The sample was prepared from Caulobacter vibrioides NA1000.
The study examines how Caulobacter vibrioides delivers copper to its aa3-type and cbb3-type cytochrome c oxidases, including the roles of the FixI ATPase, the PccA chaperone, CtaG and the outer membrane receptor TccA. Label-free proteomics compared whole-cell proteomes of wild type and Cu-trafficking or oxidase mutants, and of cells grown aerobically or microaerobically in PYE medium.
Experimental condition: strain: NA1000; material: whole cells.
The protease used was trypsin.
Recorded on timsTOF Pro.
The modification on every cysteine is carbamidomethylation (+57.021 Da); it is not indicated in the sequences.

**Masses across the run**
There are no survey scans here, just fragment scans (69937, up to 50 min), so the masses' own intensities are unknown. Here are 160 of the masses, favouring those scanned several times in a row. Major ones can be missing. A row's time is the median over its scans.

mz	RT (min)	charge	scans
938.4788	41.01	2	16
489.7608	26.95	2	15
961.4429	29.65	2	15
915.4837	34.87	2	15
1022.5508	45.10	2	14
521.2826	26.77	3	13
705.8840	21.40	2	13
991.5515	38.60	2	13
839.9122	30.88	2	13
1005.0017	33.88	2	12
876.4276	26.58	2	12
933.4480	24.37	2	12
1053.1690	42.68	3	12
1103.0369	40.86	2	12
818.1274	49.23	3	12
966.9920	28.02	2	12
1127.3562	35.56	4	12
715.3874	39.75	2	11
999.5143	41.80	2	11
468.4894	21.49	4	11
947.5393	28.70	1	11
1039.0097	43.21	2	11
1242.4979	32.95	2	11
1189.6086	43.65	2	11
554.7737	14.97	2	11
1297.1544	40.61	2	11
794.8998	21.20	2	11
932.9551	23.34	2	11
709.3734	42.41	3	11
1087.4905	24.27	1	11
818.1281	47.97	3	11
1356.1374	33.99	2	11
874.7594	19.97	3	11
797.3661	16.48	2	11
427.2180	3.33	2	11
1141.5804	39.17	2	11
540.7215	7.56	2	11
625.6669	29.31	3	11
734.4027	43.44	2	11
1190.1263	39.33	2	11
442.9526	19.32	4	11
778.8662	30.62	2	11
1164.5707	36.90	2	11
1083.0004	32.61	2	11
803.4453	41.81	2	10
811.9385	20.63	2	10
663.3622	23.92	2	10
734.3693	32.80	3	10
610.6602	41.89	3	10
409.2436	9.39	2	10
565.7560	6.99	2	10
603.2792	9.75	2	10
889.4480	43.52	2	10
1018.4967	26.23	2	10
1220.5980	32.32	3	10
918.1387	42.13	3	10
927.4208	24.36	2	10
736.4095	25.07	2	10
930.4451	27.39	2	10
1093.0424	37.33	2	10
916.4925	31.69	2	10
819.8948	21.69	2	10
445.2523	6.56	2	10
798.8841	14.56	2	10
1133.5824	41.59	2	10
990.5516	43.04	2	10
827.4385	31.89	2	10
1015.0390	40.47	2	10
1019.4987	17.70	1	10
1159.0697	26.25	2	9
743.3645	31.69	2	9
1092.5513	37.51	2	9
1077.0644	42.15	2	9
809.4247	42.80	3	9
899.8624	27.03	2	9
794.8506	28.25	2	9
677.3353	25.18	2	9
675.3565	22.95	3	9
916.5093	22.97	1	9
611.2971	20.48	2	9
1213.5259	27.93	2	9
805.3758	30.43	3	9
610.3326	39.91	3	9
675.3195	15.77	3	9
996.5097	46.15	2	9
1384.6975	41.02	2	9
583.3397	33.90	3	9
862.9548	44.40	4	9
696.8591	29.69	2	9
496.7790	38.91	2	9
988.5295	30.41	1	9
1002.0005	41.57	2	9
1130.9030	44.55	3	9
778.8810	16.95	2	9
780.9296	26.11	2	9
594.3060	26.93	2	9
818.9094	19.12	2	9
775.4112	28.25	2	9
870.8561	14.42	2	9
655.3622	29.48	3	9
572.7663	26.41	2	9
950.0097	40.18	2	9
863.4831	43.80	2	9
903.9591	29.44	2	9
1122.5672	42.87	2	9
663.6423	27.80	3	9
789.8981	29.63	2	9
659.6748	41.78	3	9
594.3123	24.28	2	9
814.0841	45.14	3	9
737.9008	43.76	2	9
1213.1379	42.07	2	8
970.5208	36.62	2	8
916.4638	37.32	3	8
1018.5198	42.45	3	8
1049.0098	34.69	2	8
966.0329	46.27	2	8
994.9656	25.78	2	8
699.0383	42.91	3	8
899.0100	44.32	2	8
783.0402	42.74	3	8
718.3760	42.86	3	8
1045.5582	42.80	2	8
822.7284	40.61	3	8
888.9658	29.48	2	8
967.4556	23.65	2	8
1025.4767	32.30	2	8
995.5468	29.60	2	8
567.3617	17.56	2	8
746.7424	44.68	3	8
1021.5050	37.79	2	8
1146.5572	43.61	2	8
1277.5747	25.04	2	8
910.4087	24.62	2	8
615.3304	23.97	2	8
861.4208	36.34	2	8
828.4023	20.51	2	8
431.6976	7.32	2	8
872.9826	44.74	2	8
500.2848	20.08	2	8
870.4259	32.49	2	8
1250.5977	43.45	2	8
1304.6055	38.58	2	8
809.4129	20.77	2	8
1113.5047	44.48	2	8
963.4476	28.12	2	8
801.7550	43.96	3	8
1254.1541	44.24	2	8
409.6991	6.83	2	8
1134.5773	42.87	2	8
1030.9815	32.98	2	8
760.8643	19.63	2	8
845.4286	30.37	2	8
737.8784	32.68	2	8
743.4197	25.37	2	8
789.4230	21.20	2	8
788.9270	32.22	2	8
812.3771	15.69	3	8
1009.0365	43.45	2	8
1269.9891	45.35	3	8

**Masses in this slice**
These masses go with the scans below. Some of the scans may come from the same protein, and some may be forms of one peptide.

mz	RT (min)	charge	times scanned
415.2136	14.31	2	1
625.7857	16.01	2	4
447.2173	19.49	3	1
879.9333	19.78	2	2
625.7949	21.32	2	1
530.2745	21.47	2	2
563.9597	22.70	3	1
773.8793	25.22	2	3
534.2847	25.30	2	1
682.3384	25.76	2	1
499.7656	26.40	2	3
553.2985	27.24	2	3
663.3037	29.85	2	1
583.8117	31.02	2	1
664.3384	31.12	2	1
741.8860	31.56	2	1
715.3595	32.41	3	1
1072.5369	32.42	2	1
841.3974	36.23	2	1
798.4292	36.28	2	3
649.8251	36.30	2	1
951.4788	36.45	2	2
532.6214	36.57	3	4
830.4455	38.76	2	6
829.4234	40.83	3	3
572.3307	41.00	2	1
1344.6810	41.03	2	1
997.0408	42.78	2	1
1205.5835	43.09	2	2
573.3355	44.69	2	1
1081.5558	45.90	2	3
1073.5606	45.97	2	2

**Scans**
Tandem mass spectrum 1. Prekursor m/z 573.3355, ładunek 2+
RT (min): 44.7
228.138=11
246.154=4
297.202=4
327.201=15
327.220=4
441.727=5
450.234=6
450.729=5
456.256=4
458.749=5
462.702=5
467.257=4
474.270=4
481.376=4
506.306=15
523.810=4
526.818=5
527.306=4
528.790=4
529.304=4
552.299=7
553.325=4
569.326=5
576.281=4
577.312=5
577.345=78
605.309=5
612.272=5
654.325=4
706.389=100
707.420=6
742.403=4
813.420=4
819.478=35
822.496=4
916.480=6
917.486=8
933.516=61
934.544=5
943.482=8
What each peak is:
m/z 246.154: y2
m/z 327.201: b3
m/z 458.749: y8-NH3 2+
m/z 467.257: y8 2+
m/z 506.306: y4
m/z 523.810: y9 2+
m/z 552.299: b5-NH3
m/z 569.326: b5
m/z 577.345: y5
m/z 706.389: y6
m/z 819.478: y7
m/z 916.480: y8-NH3
m/z 933.516: y8
Interpretation: VLNLEAFLAR
Est. probability: 99%

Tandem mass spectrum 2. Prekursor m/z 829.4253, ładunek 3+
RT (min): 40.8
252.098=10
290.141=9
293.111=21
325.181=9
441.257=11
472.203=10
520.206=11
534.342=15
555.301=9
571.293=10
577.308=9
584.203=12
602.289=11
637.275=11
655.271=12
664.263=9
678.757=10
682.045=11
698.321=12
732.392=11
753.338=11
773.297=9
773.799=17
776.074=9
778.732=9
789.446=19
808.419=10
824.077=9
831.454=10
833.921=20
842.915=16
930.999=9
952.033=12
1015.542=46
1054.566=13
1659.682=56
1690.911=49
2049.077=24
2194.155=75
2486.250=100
What each peak is:
m/z 293.111: b2
m/z 520.206: b5-CH4SO
m/z 584.203: b5
m/z 952.033: y17 2+
m/z 1015.542: y9
m/z 1690.911: y15
m/z 2194.155: y20
m/z 2486.250: precursor
Interpretation: YESGM(ox)VINPLTIHPDTTLAEIR
Est. probability: 60%

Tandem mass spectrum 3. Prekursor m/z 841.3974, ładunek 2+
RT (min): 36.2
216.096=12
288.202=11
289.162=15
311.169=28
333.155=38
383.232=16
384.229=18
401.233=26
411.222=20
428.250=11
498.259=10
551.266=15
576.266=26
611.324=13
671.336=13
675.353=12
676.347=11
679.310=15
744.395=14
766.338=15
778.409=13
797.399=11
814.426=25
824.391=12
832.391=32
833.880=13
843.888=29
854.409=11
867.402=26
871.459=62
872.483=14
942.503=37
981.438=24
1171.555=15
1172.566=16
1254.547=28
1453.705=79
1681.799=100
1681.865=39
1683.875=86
What each peak is:
m/z 216.096: b2
m/z 289.162: y3
m/z 311.169: b3-H2O
m/z 411.222: b4-NH3
m/z 428.250: b4
m/z 498.259: b5-NH3
m/z 551.266: y5
m/z 679.310: y6
m/z 766.338: y7
m/z 797.399: b7-H2O
m/z 832.391: precursor-H2O 2+
m/z 867.402: y8
m/z 981.438: y9
m/z 1254.547: y11
m/z 1681.799: precursor
Interpretation: QSIVSWNTSQFDGGR
Est. probability: 99%

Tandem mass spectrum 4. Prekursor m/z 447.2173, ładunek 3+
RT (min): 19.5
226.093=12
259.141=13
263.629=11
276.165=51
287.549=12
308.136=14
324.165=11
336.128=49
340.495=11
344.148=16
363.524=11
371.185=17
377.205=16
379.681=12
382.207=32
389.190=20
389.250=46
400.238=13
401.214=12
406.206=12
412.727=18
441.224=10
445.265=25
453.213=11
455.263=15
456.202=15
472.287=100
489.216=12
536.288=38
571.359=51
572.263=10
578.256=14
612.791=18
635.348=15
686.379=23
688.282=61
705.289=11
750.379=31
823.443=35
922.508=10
What each peak is:
m/z 259.141: y2-NH3
m/z 276.165: y2
m/z 324.165: internal-SHV
m/z 336.128: b3-H2O
m/z 344.148: b6-H2O 2+
m/z 389.250: y3
m/z 453.213: b4
m/z 472.287: y4-CH4SO
m/z 489.216: internal-HVHD
m/z 536.288: y4
m/z 572.263: b5-H2O
m/z 635.348: y5
m/z 686.379: y6-CH4SO
m/z 705.289: b6
m/z 750.379: y6
m/z 823.443: y7-CH4SO
m/z 922.508: y8-CH4SO
Interpretation: ESHVHDVM(ox)ITR
Est. probability: 99%

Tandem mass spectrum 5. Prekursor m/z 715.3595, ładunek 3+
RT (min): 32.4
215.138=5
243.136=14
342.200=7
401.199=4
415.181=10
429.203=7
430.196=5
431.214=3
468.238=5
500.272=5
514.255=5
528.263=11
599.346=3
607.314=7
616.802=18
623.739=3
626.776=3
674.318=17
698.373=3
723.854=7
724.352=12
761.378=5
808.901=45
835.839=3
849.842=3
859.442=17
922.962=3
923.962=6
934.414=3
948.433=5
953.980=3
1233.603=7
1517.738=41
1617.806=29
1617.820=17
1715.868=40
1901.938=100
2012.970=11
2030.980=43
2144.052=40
What each peak is:
m/z 215.138: a2
m/z 243.136: b2
m/z 415.181: internal-EGEV
m/z 429.203: b4
m/z 500.272: a5
m/z 528.263: b5
m/z 607.314: y5
m/z 616.802: y10 2+
m/z 674.318: y11 2+
m/z 698.373: b7
m/z 723.854: y12 2+
m/z 808.901: y14 2+
m/z 922.962: y16 2+
m/z 948.433: y8
m/z 1517.738: y13
m/z 1715.868: y15
m/z 1901.938: y17
m/z 2012.970: y18-H2O
m/z 2030.980: y18
m/z 2144.052: precursor
Interpretation: IEGEVVAVDQRPEDGFVER
Est. probability: 99%

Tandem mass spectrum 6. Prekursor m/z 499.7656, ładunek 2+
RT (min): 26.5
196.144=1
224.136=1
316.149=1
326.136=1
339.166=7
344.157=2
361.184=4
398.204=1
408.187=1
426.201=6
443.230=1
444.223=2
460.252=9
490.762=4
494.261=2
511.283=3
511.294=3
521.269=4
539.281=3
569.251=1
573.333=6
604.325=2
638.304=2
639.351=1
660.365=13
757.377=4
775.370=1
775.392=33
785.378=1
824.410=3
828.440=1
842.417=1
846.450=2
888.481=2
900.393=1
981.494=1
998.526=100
What each peak is: nothing assigned
Interpretation: unknown

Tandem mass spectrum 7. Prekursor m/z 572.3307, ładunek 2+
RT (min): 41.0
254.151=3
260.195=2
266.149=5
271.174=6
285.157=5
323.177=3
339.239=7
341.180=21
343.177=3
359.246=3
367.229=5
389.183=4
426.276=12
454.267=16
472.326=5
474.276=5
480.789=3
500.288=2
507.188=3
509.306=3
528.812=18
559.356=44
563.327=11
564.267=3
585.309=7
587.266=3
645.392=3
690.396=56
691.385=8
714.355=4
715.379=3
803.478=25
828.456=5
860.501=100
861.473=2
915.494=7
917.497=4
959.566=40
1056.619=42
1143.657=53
What each peak is:
m/z 254.151: internal-PVG
m/z 266.149: b3-H2O
m/z 271.174: y2-NH3
m/z 323.177: b4-H2O
m/z 341.180: b4
m/z 359.246: y3
m/z 389.183: internal-GLMS
m/z 454.267: b5
m/z 472.326: y4
m/z 528.812: y10 2+
m/z 559.356: y5
m/z 563.327: precursor-H2O 2+
m/z 585.309: b6
m/z 690.396: y6
m/z 803.478: y7
m/z 860.501: y8
m/z 959.566: y9
m/z 1056.619: y10
m/z 1143.657: precursor
Interpretation: SPVGLMSLAIR
Est. probability: 99%

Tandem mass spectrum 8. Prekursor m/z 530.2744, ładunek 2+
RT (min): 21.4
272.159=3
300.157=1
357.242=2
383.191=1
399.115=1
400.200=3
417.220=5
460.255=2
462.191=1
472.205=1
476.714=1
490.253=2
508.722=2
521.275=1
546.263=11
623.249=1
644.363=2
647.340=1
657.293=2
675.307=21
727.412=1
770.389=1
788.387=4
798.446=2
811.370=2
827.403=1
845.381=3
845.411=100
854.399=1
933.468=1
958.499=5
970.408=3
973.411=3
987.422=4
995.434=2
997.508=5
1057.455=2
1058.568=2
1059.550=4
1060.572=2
What each peak is:
m/z 272.159: b3
m/z 300.157: internal-GLE
m/z 417.220: y3
m/z 521.275: precursor-H2O 2+
m/z 546.263: y4
m/z 657.293: y5-H2O
m/z 675.307: y5
m/z 770.389: y6-H2O
m/z 788.387: y6
m/z 827.403: y7-H2O
m/z 845.411: y7
m/z 958.499: y8
m/z 1059.550: precursor
Interpretation: TIGLEEQNR
Est. probability: 99%

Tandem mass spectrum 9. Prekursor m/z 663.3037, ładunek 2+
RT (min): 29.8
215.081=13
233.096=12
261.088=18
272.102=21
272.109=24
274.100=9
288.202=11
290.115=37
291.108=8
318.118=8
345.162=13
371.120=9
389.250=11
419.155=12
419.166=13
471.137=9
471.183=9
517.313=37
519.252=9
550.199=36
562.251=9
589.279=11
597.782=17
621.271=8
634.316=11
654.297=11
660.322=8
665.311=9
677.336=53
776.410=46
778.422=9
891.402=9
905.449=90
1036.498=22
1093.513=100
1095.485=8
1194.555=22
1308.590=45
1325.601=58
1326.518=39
What each peak is:
m/z 215.081: b2-H2O
m/z 233.096: b2
m/z 261.088: internal-ME
m/z 272.109: b3-H2O
m/z 288.202: y2
m/z 290.115: b3
m/z 389.250: y3
m/z 419.155: internal-TGME
m/z 517.313: y4
m/z 550.199: b5
m/z 589.279: y10-NH3 2+
m/z 597.782: y10 2+
m/z 654.297: precursor-H2O 2+
m/z 660.322: y5-NH3
m/z 677.336: y5
m/z 776.410: y6
m/z 905.449: y7
m/z 1036.498: y8
m/z 1093.513: y9
m/z 1194.555: y10
m/z 1325.601: precursor
Interpretation: MTGMEVCQTLR
Est. probability: 99%

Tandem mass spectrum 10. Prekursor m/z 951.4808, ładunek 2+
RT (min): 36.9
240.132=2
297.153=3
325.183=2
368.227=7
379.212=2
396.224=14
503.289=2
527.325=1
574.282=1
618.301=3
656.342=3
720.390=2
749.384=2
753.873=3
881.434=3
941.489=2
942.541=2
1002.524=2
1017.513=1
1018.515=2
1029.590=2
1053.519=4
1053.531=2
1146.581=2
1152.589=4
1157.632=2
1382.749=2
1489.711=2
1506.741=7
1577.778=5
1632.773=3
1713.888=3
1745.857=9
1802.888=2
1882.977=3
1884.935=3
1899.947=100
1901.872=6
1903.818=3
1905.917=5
What each peak is:
m/z 368.227: a5
m/z 396.224: b5
m/z 618.301: y5
m/z 656.342: b7
m/z 753.873: y13 2+
m/z 1017.513: y9
m/z 1489.711: y13-NH3
m/z 1506.741: y13
m/z 1577.778: y14
m/z 1745.857: y16
m/z 1802.888: y17
Interpretation: VGPAAPYTQSIAQEAGWR
Est. probability: 90%

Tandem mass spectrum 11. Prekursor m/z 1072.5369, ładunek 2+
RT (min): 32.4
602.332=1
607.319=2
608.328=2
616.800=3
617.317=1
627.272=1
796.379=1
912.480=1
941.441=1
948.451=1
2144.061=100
The same neutral mass as scan 5, at another charge and at about the same time. Shared peaks include that scan's y5, y8 and y10 2+.
What each peak is:
m/z 607.319: y5
m/z 616.800: y10 2+
m/z 912.480: b9
m/z 948.451: y8
m/z 2144.061: precursor
Interpretation: IEGEVVAVDQRPEDGFVER
Est. probability: 60%

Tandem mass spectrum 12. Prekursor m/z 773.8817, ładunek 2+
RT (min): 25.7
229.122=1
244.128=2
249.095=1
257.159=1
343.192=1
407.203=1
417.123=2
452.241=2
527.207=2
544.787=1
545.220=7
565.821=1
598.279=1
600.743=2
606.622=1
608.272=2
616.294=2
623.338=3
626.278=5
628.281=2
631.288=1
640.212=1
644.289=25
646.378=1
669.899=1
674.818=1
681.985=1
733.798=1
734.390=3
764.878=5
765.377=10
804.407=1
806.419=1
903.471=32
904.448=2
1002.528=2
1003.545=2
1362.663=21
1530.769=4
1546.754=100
What each peak is:
m/z 407.203: y3
m/z 417.123: b4
m/z 452.241: y8 2+
m/z 527.207: b5-H2O
m/z 545.220: b5
m/z 565.821: y10 2+
m/z 616.294: a6
m/z 623.338: y11 2+
m/z 626.278: b6-H2O
m/z 644.289: b6
m/z 764.878: precursor-H2O 2+
m/z 765.377: precursor-NH3 2+
m/z 806.419: y7
m/z 903.471: y8
m/z 1002.528: y9
m/z 1546.754: precursor
Interpretation: EGDDKVPASQLMTR
Est. probability: 90%

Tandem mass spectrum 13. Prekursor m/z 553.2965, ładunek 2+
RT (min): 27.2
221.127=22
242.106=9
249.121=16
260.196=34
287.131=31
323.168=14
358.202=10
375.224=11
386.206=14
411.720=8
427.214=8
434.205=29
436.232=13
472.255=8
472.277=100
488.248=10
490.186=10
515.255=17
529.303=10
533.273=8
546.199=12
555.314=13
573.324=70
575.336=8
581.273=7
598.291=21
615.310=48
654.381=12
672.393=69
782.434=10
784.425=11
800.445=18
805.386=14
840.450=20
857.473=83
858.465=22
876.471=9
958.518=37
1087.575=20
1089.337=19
What each peak is:
m/z 221.127: a2
m/z 249.121: b2
m/z 260.196: y2
m/z 358.202: y3-NH3
m/z 375.224: y3
m/z 386.206: internal-TGQV
m/z 434.205: b4
m/z 472.277: y4
m/z 515.255: b5-H2O
m/z 533.273: b5
m/z 555.314: y5-H2O
m/z 573.324: y5
m/z 654.381: y6-H2O
m/z 672.393: y6
m/z 782.434: y7-H2O
m/z 800.445: y7
m/z 840.450: y8-NH3
m/z 857.473: y8
m/z 958.518: y9
Interpretation: FTGQVTPDIK
Est. probability: 99%

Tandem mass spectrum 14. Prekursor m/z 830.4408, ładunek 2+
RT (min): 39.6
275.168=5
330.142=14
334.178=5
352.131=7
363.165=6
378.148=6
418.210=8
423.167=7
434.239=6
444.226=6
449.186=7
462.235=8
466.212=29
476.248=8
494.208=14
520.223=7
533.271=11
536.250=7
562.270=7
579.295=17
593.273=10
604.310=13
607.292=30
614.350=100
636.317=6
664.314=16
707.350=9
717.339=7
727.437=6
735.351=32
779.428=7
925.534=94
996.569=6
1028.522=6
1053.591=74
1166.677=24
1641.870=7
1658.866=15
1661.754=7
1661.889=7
What each peak is:
m/z 275.168: y2
m/z 334.178: internal-GYL
m/z 352.131: internal-MGY
m/z 423.167: internal-AMGY
m/z 466.212: a5
m/z 494.208: b5
m/z 579.295: a6
m/z 607.292: b6
m/z 614.350: y5
m/z 636.317: a7
m/z 664.314: b7
m/z 707.350: a8
m/z 717.339: b8-H2O
m/z 727.437: y6
m/z 735.351: b8
m/z 925.534: y8
m/z 996.569: y9
m/z 1028.522: b11-H2O
m/z 1053.591: y10
m/z 1166.677: y11
Interpretation: AAMGYLGAPTIPELQK
Est. probability: 90%

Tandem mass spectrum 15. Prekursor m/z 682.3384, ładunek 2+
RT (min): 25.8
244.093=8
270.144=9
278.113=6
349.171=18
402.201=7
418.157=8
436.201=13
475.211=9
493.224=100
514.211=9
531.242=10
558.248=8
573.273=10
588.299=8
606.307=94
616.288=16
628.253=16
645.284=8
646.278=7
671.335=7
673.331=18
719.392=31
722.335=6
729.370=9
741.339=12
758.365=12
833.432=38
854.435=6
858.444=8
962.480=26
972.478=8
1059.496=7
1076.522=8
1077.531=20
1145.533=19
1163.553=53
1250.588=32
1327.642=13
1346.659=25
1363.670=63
What each peak is:
m/z 244.093: internal-NE
m/z 270.144: b3-H2O
m/z 349.171: y3
m/z 402.201: b4
m/z 418.157: internal-SSNE
m/z 436.201: y4
m/z 475.211: y5-H2O
m/z 493.224: y5
m/z 514.211: b5-NH3
m/z 531.242: b5
m/z 573.273: y11-H2O 2+
m/z 588.299: y6-H2O
m/z 606.307: y6
m/z 628.253: b6-NH3
m/z 645.284: b6
m/z 673.331: precursor-H2O 2+
m/z 719.392: y7
m/z 741.339: b7-NH3
m/z 758.365: b7
m/z 833.432: y8
m/z 854.435: b8-NH3
m/z 962.480: y9
m/z 1059.496: y10-NH3
m/z 1076.522: y10
m/z 1145.533: y11-H2O
m/z 1163.553: y11
m/z 1250.588: y12
m/z 1363.670: precursor
Interpretation: LSSNENILGSSDK
Est. probability: 99%

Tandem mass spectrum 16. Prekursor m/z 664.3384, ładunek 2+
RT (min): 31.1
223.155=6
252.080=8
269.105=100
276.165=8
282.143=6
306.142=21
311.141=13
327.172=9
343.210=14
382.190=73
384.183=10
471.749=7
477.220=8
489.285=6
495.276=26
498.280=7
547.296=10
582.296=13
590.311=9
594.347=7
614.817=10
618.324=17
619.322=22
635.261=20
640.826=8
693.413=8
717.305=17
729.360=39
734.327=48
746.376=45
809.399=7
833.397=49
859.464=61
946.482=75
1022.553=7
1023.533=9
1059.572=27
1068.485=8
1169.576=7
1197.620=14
What each peak is:
m/z 269.105: b2
m/z 276.165: y2
m/z 382.190: b3
m/z 495.276: b4
m/z 590.311: y10-NH3 2+
m/z 594.347: b5
m/z 635.261: y5
m/z 693.413: b6
m/z 717.305: y6-NH3
m/z 734.327: y6
m/z 833.397: y7
m/z 946.482: y8
m/z 1059.572: y9
Interpretation: MHILVVEDDTR
Est. probability: 99%

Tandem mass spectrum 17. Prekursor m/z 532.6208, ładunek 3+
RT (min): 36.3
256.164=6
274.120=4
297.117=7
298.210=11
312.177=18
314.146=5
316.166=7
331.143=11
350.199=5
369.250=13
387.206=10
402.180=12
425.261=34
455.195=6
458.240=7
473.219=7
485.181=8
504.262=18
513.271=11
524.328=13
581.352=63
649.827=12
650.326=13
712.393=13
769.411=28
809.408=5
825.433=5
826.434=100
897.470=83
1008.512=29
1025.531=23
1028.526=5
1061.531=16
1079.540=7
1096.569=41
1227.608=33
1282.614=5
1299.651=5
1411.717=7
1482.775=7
What each peak is:
m/z 256.164: internal-AIA
m/z 274.120: internal-AMA
m/z 298.210: b3
m/z 312.177: y2
m/z 314.146: internal-QAGG
m/z 331.143: internal-MAQ
m/z 369.250: b4
m/z 387.206: internal-AIAM
m/z 402.180: internal-AMAQ
m/z 425.261: y3
m/z 513.271: y10 2+
m/z 524.328: y4
m/z 581.352: y5
m/z 649.827: y13 2+
m/z 650.326: y13 2+ isotope
m/z 712.393: y6
m/z 769.411: y7
m/z 809.408: y8-NH3
m/z 826.434: y8
m/z 897.470: y9
m/z 1008.512: y10-NH3
m/z 1025.531: y10
m/z 1079.540: y11-NH3
m/z 1096.569: y11
m/z 1227.608: y12
m/z 1411.717: y14
m/z 1482.775: y15
Interpretation: LAIAMAQAGGMGVLHR
Est. probability: 99%

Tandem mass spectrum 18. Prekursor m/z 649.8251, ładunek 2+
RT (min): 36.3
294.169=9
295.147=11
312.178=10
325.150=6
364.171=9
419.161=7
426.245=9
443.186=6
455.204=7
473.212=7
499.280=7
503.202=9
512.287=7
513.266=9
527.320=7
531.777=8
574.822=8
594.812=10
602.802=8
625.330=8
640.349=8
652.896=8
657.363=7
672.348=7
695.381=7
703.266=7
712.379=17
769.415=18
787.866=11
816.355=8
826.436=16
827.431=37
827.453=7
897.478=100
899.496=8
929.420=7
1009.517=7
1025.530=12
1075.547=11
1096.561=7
Relative to scan 17, the neutral mass is about 297.20 Da lighter. Shared peaks include scan 17's y2, y6, y7, y8, y9, y10, y10 2+ and y11.
What each peak is:
m/z 294.169: y2-H2O
m/z 295.147: y2-NH3
m/z 312.178: y2
m/z 455.204: b5-H2O
m/z 473.212: b5
m/z 513.266: y10 2+
m/z 712.379: y6
m/z 769.415: y7
m/z 826.436: y8
m/z 897.478: y9
m/z 1025.530: y10
m/z 1096.561: y11
Interpretation: AMAQAGGMGVLHR
Est. probability: 99%

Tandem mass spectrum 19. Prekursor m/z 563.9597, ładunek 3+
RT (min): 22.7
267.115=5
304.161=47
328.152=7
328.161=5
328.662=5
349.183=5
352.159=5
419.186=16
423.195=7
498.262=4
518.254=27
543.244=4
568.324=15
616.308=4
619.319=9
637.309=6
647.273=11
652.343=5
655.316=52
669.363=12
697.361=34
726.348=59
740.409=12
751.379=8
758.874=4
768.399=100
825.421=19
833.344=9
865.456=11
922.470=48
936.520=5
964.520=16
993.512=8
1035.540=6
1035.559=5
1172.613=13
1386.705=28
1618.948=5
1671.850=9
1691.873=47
What each peak is:
m/z 304.161: y2
m/z 328.161: y5 2+
m/z 349.183: b7 2+
m/z 352.159: internal-HVD
m/z 419.186: y3
m/z 423.195: internal-AHVD
m/z 518.254: y4
m/z 568.324: b6
m/z 619.319: internal-PVAHVD
m/z 637.309: y5-H2O
m/z 655.316: y5
m/z 669.363: a7
m/z 697.361: b7
m/z 726.348: y6
m/z 740.409: a8
m/z 751.379: b8-NH3
m/z 758.874: y15-NH3 2+
m/z 768.399: b8
m/z 825.421: y7
m/z 865.456: b9
m/z 922.470: y8
m/z 936.520: a10
m/z 964.520: b10
m/z 993.512: y9
m/z 1035.559: b11
m/z 1172.613: b12
m/z 1386.705: b14
Interpretation: RPSLGGEAPVAHVDER
Est. probability: 99%

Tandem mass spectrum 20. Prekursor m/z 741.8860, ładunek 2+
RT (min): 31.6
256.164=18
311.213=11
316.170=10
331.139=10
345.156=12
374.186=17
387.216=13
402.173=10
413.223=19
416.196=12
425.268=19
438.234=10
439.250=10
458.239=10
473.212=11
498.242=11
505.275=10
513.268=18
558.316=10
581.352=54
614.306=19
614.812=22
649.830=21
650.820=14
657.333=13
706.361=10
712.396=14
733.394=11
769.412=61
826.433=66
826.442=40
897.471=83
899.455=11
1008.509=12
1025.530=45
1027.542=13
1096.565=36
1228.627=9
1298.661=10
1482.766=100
Compared with scan 17, this peptide measures about 113.08 Da lighter. The peaks in common include that scan's y6, y7, y8, y9, y10, y10 2+, y11 and y13 2+. Moved by the same mass: that scan's b4 to 256.164 (b3 here), y14 to 1298.661 (y13 here).
What each peak is:
m/z 256.164: b3
m/z 316.170: internal-IAM
m/z 345.156: internal-GMGV
m/z 425.268: y3
m/z 458.239: b5
m/z 513.268: y10 2+
m/z 581.352: y5
m/z 614.306: y12 2+
m/z 614.812: y12 2+ isotope
m/z 649.830: y13 2+
m/z 657.333: b7
m/z 706.361: y14 2+
m/z 712.396: y6
m/z 769.412: y7
m/z 826.433: y8
m/z 897.471: y9
m/z 1008.509: y10-NH3
m/z 1025.530: y10
m/z 1096.565: y11
m/z 1298.661: y13
m/z 1482.766: precursor
Interpretation: AIAMAQAGGMGVLHR
Est. probability: 99%

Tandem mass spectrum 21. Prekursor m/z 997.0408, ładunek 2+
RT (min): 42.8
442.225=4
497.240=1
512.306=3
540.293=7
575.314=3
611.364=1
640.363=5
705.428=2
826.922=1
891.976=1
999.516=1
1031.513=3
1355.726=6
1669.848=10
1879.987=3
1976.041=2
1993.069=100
What each peak is:
m/z 575.314: y5
m/z 705.428: b7
m/z 826.922: y17-NH3 2+
m/z 891.976: y18 2+
m/z 1031.513: y10
m/z 1669.848: y17
m/z 1879.987: y19
m/z 1993.069: precursor
Interpretation: LPLPGNLSAVGNIGDATLDR
Est. probability: 90%

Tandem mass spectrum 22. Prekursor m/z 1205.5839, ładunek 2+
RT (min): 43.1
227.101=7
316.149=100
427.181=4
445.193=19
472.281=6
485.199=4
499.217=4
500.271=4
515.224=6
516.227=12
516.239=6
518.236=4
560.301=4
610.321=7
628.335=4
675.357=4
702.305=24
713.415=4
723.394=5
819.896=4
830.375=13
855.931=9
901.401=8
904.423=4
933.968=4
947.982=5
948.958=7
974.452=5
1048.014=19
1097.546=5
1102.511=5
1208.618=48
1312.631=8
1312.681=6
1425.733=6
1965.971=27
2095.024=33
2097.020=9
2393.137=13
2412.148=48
What each peak is:
m/z 227.101: internal-EP
m/z 316.149: b3
m/z 427.181: y4-H2O
m/z 445.193: y4
m/z 500.271: b5
m/z 516.227: y5
m/z 702.305: y6
m/z 830.375: y8
m/z 901.401: y9
m/z 947.982: b18 2+
m/z 1048.014: b20 2+
m/z 1965.971: b19
m/z 2095.024: b20
Interpretation: SVEALPLHEAYLADAGAWAEPEA
Est. probability: 90%

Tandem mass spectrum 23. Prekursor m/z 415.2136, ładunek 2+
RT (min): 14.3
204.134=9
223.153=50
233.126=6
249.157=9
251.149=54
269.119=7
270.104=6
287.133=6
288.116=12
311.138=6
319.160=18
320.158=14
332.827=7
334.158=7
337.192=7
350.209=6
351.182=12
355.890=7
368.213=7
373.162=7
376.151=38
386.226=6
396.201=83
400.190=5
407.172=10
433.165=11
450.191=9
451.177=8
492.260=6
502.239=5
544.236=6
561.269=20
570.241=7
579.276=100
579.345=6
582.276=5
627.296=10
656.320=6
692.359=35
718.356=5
What each peak is:
m/z 204.134: y2
m/z 223.153: a2
m/z 251.149: b2
m/z 319.160: y3
m/z 376.151: internal-YPD
m/z 396.201: b3-H2O
m/z 561.269: y5-H2O
m/z 579.276: y5
m/z 692.359: y6
Interpretation: HIYPDGK
Est. probability: 80%

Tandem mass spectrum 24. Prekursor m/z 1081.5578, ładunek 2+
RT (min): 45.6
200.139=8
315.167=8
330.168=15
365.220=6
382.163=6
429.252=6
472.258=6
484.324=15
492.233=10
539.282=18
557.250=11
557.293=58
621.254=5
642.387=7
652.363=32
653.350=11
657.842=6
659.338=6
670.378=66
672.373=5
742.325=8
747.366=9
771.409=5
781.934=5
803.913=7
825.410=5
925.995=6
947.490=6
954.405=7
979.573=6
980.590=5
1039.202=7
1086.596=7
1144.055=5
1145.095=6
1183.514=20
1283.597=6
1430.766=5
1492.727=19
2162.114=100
What each peak is:
m/z 330.168: b3
m/z 492.233: y4
m/z 539.282: b5-H2O
m/z 557.293: b5
m/z 652.363: b6-H2O
m/z 653.350: b6-NH3
m/z 670.378: b6
m/z 954.405: y8
m/z 979.573: b9
m/z 1183.514: y11
m/z 1492.727: y14
Interpretation: EISLNIPLVSAAM(ox)DTVTESR
Est. probability: 90%

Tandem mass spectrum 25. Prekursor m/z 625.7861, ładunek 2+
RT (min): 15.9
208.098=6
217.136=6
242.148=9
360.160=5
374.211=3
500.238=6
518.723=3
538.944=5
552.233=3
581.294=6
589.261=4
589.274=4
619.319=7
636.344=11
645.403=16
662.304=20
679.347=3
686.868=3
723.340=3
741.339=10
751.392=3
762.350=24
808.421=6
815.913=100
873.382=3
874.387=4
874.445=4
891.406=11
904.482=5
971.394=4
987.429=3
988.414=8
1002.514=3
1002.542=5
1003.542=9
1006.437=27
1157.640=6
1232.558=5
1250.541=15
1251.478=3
What each peak is:
m/z 217.136: a2
m/z 360.160: b3
m/z 374.211: y4
m/z 589.261: b5
m/z 662.304: y6
m/z 873.382: y8-H2O
m/z 874.387: y8-NH3
m/z 891.406: y8
m/z 988.414: y9-H2O
m/z 1006.437: y9
Interpretation: MIDQTCQGAAR
Est. probability: 90%

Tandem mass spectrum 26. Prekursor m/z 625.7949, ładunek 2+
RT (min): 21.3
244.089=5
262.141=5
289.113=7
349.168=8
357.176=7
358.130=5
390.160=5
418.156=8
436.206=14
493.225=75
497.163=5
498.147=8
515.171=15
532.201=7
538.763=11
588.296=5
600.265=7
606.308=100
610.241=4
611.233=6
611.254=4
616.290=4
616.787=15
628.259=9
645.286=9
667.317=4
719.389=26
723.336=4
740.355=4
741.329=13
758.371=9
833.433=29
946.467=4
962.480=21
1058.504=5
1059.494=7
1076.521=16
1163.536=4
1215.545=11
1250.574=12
Against scan 15, the neutral mass is about 113.09 Da lighter. Recurring here: that scan's y4, y5, y6, y7, y8, y9, y10 and y11. Moved by the same mass: that scan's b4 to 289.113 (b3 here), b5 to 418.156 (b4 here), b6 to 532.201 (b5 here), b7 to 645.286 (b6 here).
What each peak is:
m/z 262.141: y2
m/z 289.113: b3
m/z 349.168: y3
m/z 357.176: internal-ENI
m/z 390.160: a4
m/z 418.156: b4
m/z 436.206: y4
m/z 493.225: y5
m/z 515.171: b5-NH3
m/z 532.201: b5
m/z 538.763: y10 2+
m/z 588.296: y6-H2O
m/z 606.308: y6
m/z 616.787: precursor-H2O 2+
m/z 628.259: b6-NH3
m/z 645.286: b6
m/z 719.389: y7
m/z 740.355: b7-H2O
m/z 741.329: b7-NH3
m/z 758.371: b7
m/z 833.433: y8
m/z 962.480: y9
m/z 1058.504: y10-H2O
m/z 1059.494: y10-NH3
m/z 1076.521: y10
m/z 1163.536: y11
Interpretation: SSNENILGSSDK
Est. probability: 99%

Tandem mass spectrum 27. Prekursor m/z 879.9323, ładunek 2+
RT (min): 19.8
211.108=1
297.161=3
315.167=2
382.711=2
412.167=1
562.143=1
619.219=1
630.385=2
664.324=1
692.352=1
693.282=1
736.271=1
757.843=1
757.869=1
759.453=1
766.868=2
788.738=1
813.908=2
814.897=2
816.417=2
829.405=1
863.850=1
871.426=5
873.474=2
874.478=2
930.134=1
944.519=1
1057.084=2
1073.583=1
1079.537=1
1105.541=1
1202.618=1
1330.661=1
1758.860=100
What each peak is:
m/z 211.108: b2-NH3
m/z 297.161: b3-H2O
m/z 315.167: b3
m/z 630.385: y5
m/z 757.869: y13-NH3 2+
m/z 813.908: y14-H2O 2+
m/z 871.426: precursor-NH3 2+
m/z 873.474: y7
m/z 944.519: y8
m/z 1330.661: y11
m/z 1758.860: precursor
Interpretation: NLSNEEQADQVREVK
Est. probability: 90%

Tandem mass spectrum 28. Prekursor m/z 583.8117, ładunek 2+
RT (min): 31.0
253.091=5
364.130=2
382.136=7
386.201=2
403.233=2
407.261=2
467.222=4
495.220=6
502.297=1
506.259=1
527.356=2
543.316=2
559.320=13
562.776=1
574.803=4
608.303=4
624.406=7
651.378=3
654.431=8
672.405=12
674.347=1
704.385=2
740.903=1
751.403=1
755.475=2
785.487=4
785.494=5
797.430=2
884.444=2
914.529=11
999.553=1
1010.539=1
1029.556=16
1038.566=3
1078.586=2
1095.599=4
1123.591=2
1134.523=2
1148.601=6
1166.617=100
What each peak is:
m/z 253.091: b2
m/z 382.136: b3
m/z 386.201: y3-NH3
m/z 403.233: y3
m/z 467.222: a4
m/z 495.220: b4
m/z 502.297: y4
m/z 559.320: y5
m/z 574.803: precursor-H2O 2+
m/z 608.303: b5
m/z 672.405: y6
m/z 785.487: y7
m/z 914.529: y8
m/z 1029.556: y9
m/z 1166.617: precursor
Interpretation: HDEIIGVIDR
Est. probability: 99%

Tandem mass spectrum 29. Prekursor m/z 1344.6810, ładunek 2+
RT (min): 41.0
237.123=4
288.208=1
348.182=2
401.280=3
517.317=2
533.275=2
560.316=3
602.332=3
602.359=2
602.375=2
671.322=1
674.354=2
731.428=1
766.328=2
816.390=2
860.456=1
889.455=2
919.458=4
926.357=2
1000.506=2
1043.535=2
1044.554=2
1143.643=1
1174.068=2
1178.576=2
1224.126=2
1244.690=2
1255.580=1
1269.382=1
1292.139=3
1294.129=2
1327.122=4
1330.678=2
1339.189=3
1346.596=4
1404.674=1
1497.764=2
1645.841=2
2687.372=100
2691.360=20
What each peak is:
m/z 288.208: y2
m/z 401.280: y3
m/z 560.316: b5
m/z 602.359: y6
m/z 674.354: b6
m/z 919.458: b9
m/z 1000.506: b10-H2O
m/z 1044.554: y11
m/z 1174.068: y25 2+
Interpretation: IEVFANTGSVADAQAAVANGAEGSGLLR
Est. probability: 90%

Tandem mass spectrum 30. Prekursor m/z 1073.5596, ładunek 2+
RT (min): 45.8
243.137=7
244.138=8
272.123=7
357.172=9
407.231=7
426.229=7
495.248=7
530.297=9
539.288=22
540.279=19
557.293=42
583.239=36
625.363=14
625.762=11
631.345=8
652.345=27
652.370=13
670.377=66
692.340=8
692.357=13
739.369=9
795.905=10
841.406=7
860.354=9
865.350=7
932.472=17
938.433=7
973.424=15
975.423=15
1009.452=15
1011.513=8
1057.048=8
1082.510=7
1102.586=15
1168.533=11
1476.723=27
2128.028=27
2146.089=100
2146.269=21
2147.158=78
Against scan 24, this peptide measures about 16.00 Da lighter. Shared peaks include scan 24's b5 and b6. Shifted by that mass: that scan's y14 to 1476.723.
What each peak is:
m/z 243.137: b2
m/z 244.138: y2-H2O
m/z 539.288: b5-H2O
m/z 557.293: b5
m/z 652.370: b6-H2O
m/z 670.377: b6
m/z 692.357: y6
m/z 938.433: y8
m/z 1009.452: y9
m/z 1476.723: y14
Interpretation: EISLNIPLVSAAMDTVTESR
Est. probability: 90%

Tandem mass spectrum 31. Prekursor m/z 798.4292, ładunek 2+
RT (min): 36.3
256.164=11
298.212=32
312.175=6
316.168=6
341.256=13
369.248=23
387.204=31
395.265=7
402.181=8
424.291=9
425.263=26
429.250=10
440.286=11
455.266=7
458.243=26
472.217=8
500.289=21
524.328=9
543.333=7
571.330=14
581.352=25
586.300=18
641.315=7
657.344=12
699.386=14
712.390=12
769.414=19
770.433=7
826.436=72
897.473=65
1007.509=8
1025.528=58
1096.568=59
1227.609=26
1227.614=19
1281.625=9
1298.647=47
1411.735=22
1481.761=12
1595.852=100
The same neutral mass as scan 17, in a different charge state and at about the same time. Shared peaks include that scan's y6, y7, y8, y9, y10, y11, y12 and y14.
What each peak is:
m/z 256.164: internal-AIA
m/z 298.212: b3
m/z 312.175: y2
m/z 316.168: internal-IAM
m/z 341.256: a4
m/z 369.248: b4
m/z 387.204: internal-AIAM
m/z 402.181: internal-AMAQ
m/z 425.263: y3
m/z 500.289: b5
m/z 524.328: y4
m/z 543.333: a6
m/z 571.330: b6
m/z 581.352: y5
m/z 641.315: y13-NH3 2+
m/z 699.386: b7
m/z 712.390: y6
m/z 769.414: y7
m/z 770.433: b8
m/z 826.436: y8
m/z 897.473: y9
m/z 1025.528: y10
m/z 1096.568: y11
m/z 1227.609: y12
m/z 1281.625: y13-NH3
m/z 1298.647: y13
m/z 1411.735: y14
m/z 1595.852: precursor
Interpretation: LAIAMAQAGGMGVLHR
Est. probability: 99%

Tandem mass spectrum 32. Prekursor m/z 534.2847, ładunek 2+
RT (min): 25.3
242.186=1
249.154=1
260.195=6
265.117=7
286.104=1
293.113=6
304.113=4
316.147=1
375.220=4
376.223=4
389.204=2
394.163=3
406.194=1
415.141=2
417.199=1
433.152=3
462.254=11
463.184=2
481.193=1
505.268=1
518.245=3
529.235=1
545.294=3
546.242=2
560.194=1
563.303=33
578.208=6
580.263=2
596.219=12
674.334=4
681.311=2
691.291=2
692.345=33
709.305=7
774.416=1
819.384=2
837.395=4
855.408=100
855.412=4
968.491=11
What each peak is:
m/z 242.186: y2-H2O
m/z 260.195: y2
m/z 265.117: internal-YE-CO
m/z 286.104: internal-TSD-H2O
m/z 293.113: internal-YE
m/z 304.113: internal-TSD
m/z 316.147: internal-SDL
m/z 375.220: y3
m/z 376.223: b3
m/z 394.163: internal-YET
m/z 406.194: internal-IYE
m/z 417.199: internal-TSDL
m/z 433.152: internal-ETSD
m/z 462.254: y4
m/z 481.193: internal-YETS
m/z 505.268: b4
m/z 545.294: y5-H2O
m/z 563.303: y5
m/z 674.334: y6-H2O
m/z 692.345: y6
m/z 837.395: y7-H2O
m/z 855.408: y7
m/z 968.491: y8
Interpretation: VIYETSDLK
Est. probability: 99%

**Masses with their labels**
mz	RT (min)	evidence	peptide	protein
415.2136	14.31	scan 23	HIYPDGK (uncertain)	hisC1, if the peptide is right
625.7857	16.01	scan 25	MIDQTCQGAAR	phosphoenolpyruvate--protein phosphotransferase (A0A0H3C647)
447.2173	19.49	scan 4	ESHVHDVM(ox)ITR	guaB
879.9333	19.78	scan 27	NLSNEEQADQVREVK	guaB
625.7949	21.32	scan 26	SSNENILGSSDK	hisC1
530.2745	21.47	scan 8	TIGLEEQNR	hisC1
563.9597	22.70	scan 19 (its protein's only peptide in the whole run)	RPSLGGEAPVAHVDER	Phage prohead protease (A0A0H3CDB3) (rests on one peptide)
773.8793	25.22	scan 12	EGDDKVPASQLMTR	guaB
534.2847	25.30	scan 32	VIYETSDLK	fabA
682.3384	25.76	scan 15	LSSNENILGSSDK	hisC1
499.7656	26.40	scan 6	unlabelled	-
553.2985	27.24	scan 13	FTGQVTPDIK	fabA
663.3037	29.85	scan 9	MTGMEVCQTLR	Two-component response regulator protein (A0A0H3C6A7)
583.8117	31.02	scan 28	HDEIIGVIDR	TonB-dependent receptor protein (A0A0H3C698)
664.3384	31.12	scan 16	MHILVVEDDTR	Two-component response regulator protein (A0A0H3C6A7)
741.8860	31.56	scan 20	AIAMAQAGGMGVLHR	guaB
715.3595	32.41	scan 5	IEGEVVAVDQRPEDGFVER	Pyridine nucleotide-disulfide oxidoreductase (A0A0H3C8H6)
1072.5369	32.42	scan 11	IEGEVVAVDQRPEDGFVER (uncertain)	Pyridine nucleotide-disulfide oxidoreductase (A0A0H3C8H6), if the peptide is right
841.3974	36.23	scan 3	QSIVSWNTSQFDGGR	TonB-dependent receptor protein (A0A0H3C698)
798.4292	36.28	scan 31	LAIAMAQAGGMGVLHR	guaB
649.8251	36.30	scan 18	AMAQAGGMGVLHR	guaB
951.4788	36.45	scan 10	VGPAAPYTQSIAQEAGWR	Pyridine nucleotide-disulfide oxidoreductase (A0A0H3C8H6)
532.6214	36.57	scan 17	LAIAMAQAGGMGVLHR	guaB
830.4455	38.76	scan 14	AAMGYLGAPTIPELQK	guaB
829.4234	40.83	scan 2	YESGM(ox)VINPLTIHPDTTLAEIR (uncertain)	guaB, if the peptide is right
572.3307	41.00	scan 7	SPVGLMSLAIR	phosphoenolpyruvate--protein phosphotransferase (A0A0H3C647)
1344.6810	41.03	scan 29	IEVFANTGSVADAQAAVANGAEGSGLLR	phosphoenolpyruvate--protein phosphotransferase (A0A0H3C647)
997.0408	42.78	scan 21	LPLPGNLSAVGNIGDATLDR	TonB-dependent receptor protein (A0A0H3C698)
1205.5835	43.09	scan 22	SVEALPLHEAYLADAGAWAEPEA	Pyridine nucleotide-disulfide oxidoreductase (A0A0H3C8H6)
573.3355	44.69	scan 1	VLNLEAFLAR	DUF1287 domain-containing protein (A0A0H3C837)
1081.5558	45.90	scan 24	EISLNIPLVSAAM(ox)DTVTESR	guaB
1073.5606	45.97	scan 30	EISLNIPLVSAAMDTVTESR	guaB

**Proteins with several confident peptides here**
- Scans 3, 21 and 28: 3 peptides of TonB-dependent receptor protein (CCNA_00224, A0A0H3C698). These scans cover residues 144-158 and 499-528 of its 681 residues.
- Scans 4, 12, 14, 17, 18, 20, 24, 27, 30 and 31: 8 peptides of Inosine-5'-monophosphate dehydrogenase (guaB, A0A0H3C768). These scans cover residues 35-85, 141-154, 439-454 and 468-478 of its 487 residues. Scan 2 may belong here too.
- Scans 5, 10 and 22: 3 peptides of Pyridine nucleotide-disulfide oxidoreductase (CCNA_01598, A0A0H3C8H6). These scans cover residues 181-199, 252-269 and 481-503 of its 503 residues. Scan 11 may belong here too.
- Scans 7, 25 and 29: 3 peptides of phosphoenolpyruvate--protein phosphotransferase (CCNA_00571, A0A0H3C647). These scans cover residues 240-250, 574-601 and 784-794 of its 878 residues.
- Scans 8, 15 and 26: 3 peptides of Histidinol-phosphate aminotransferase 1 (hisC1, Q9A671). These scans cover residues 28-40 and 339-347 of its 359 residues. Scan 23 may belong here too.
- Scans 9 and 16: 2 peptides of Two-component response regulator protein (CCNA_01351, A0A0H3C6A7). These scans cover residues 1-11 and 65-75 of its 242 residues.
- Scans 13 and 32: 2 peptides of 3-hydroxydecanoyl-[acyl-carrier-protein] dehydratase (fabA, B8GVZ8). These scans cover residues 112-121 and 152-160 of its 170 residues.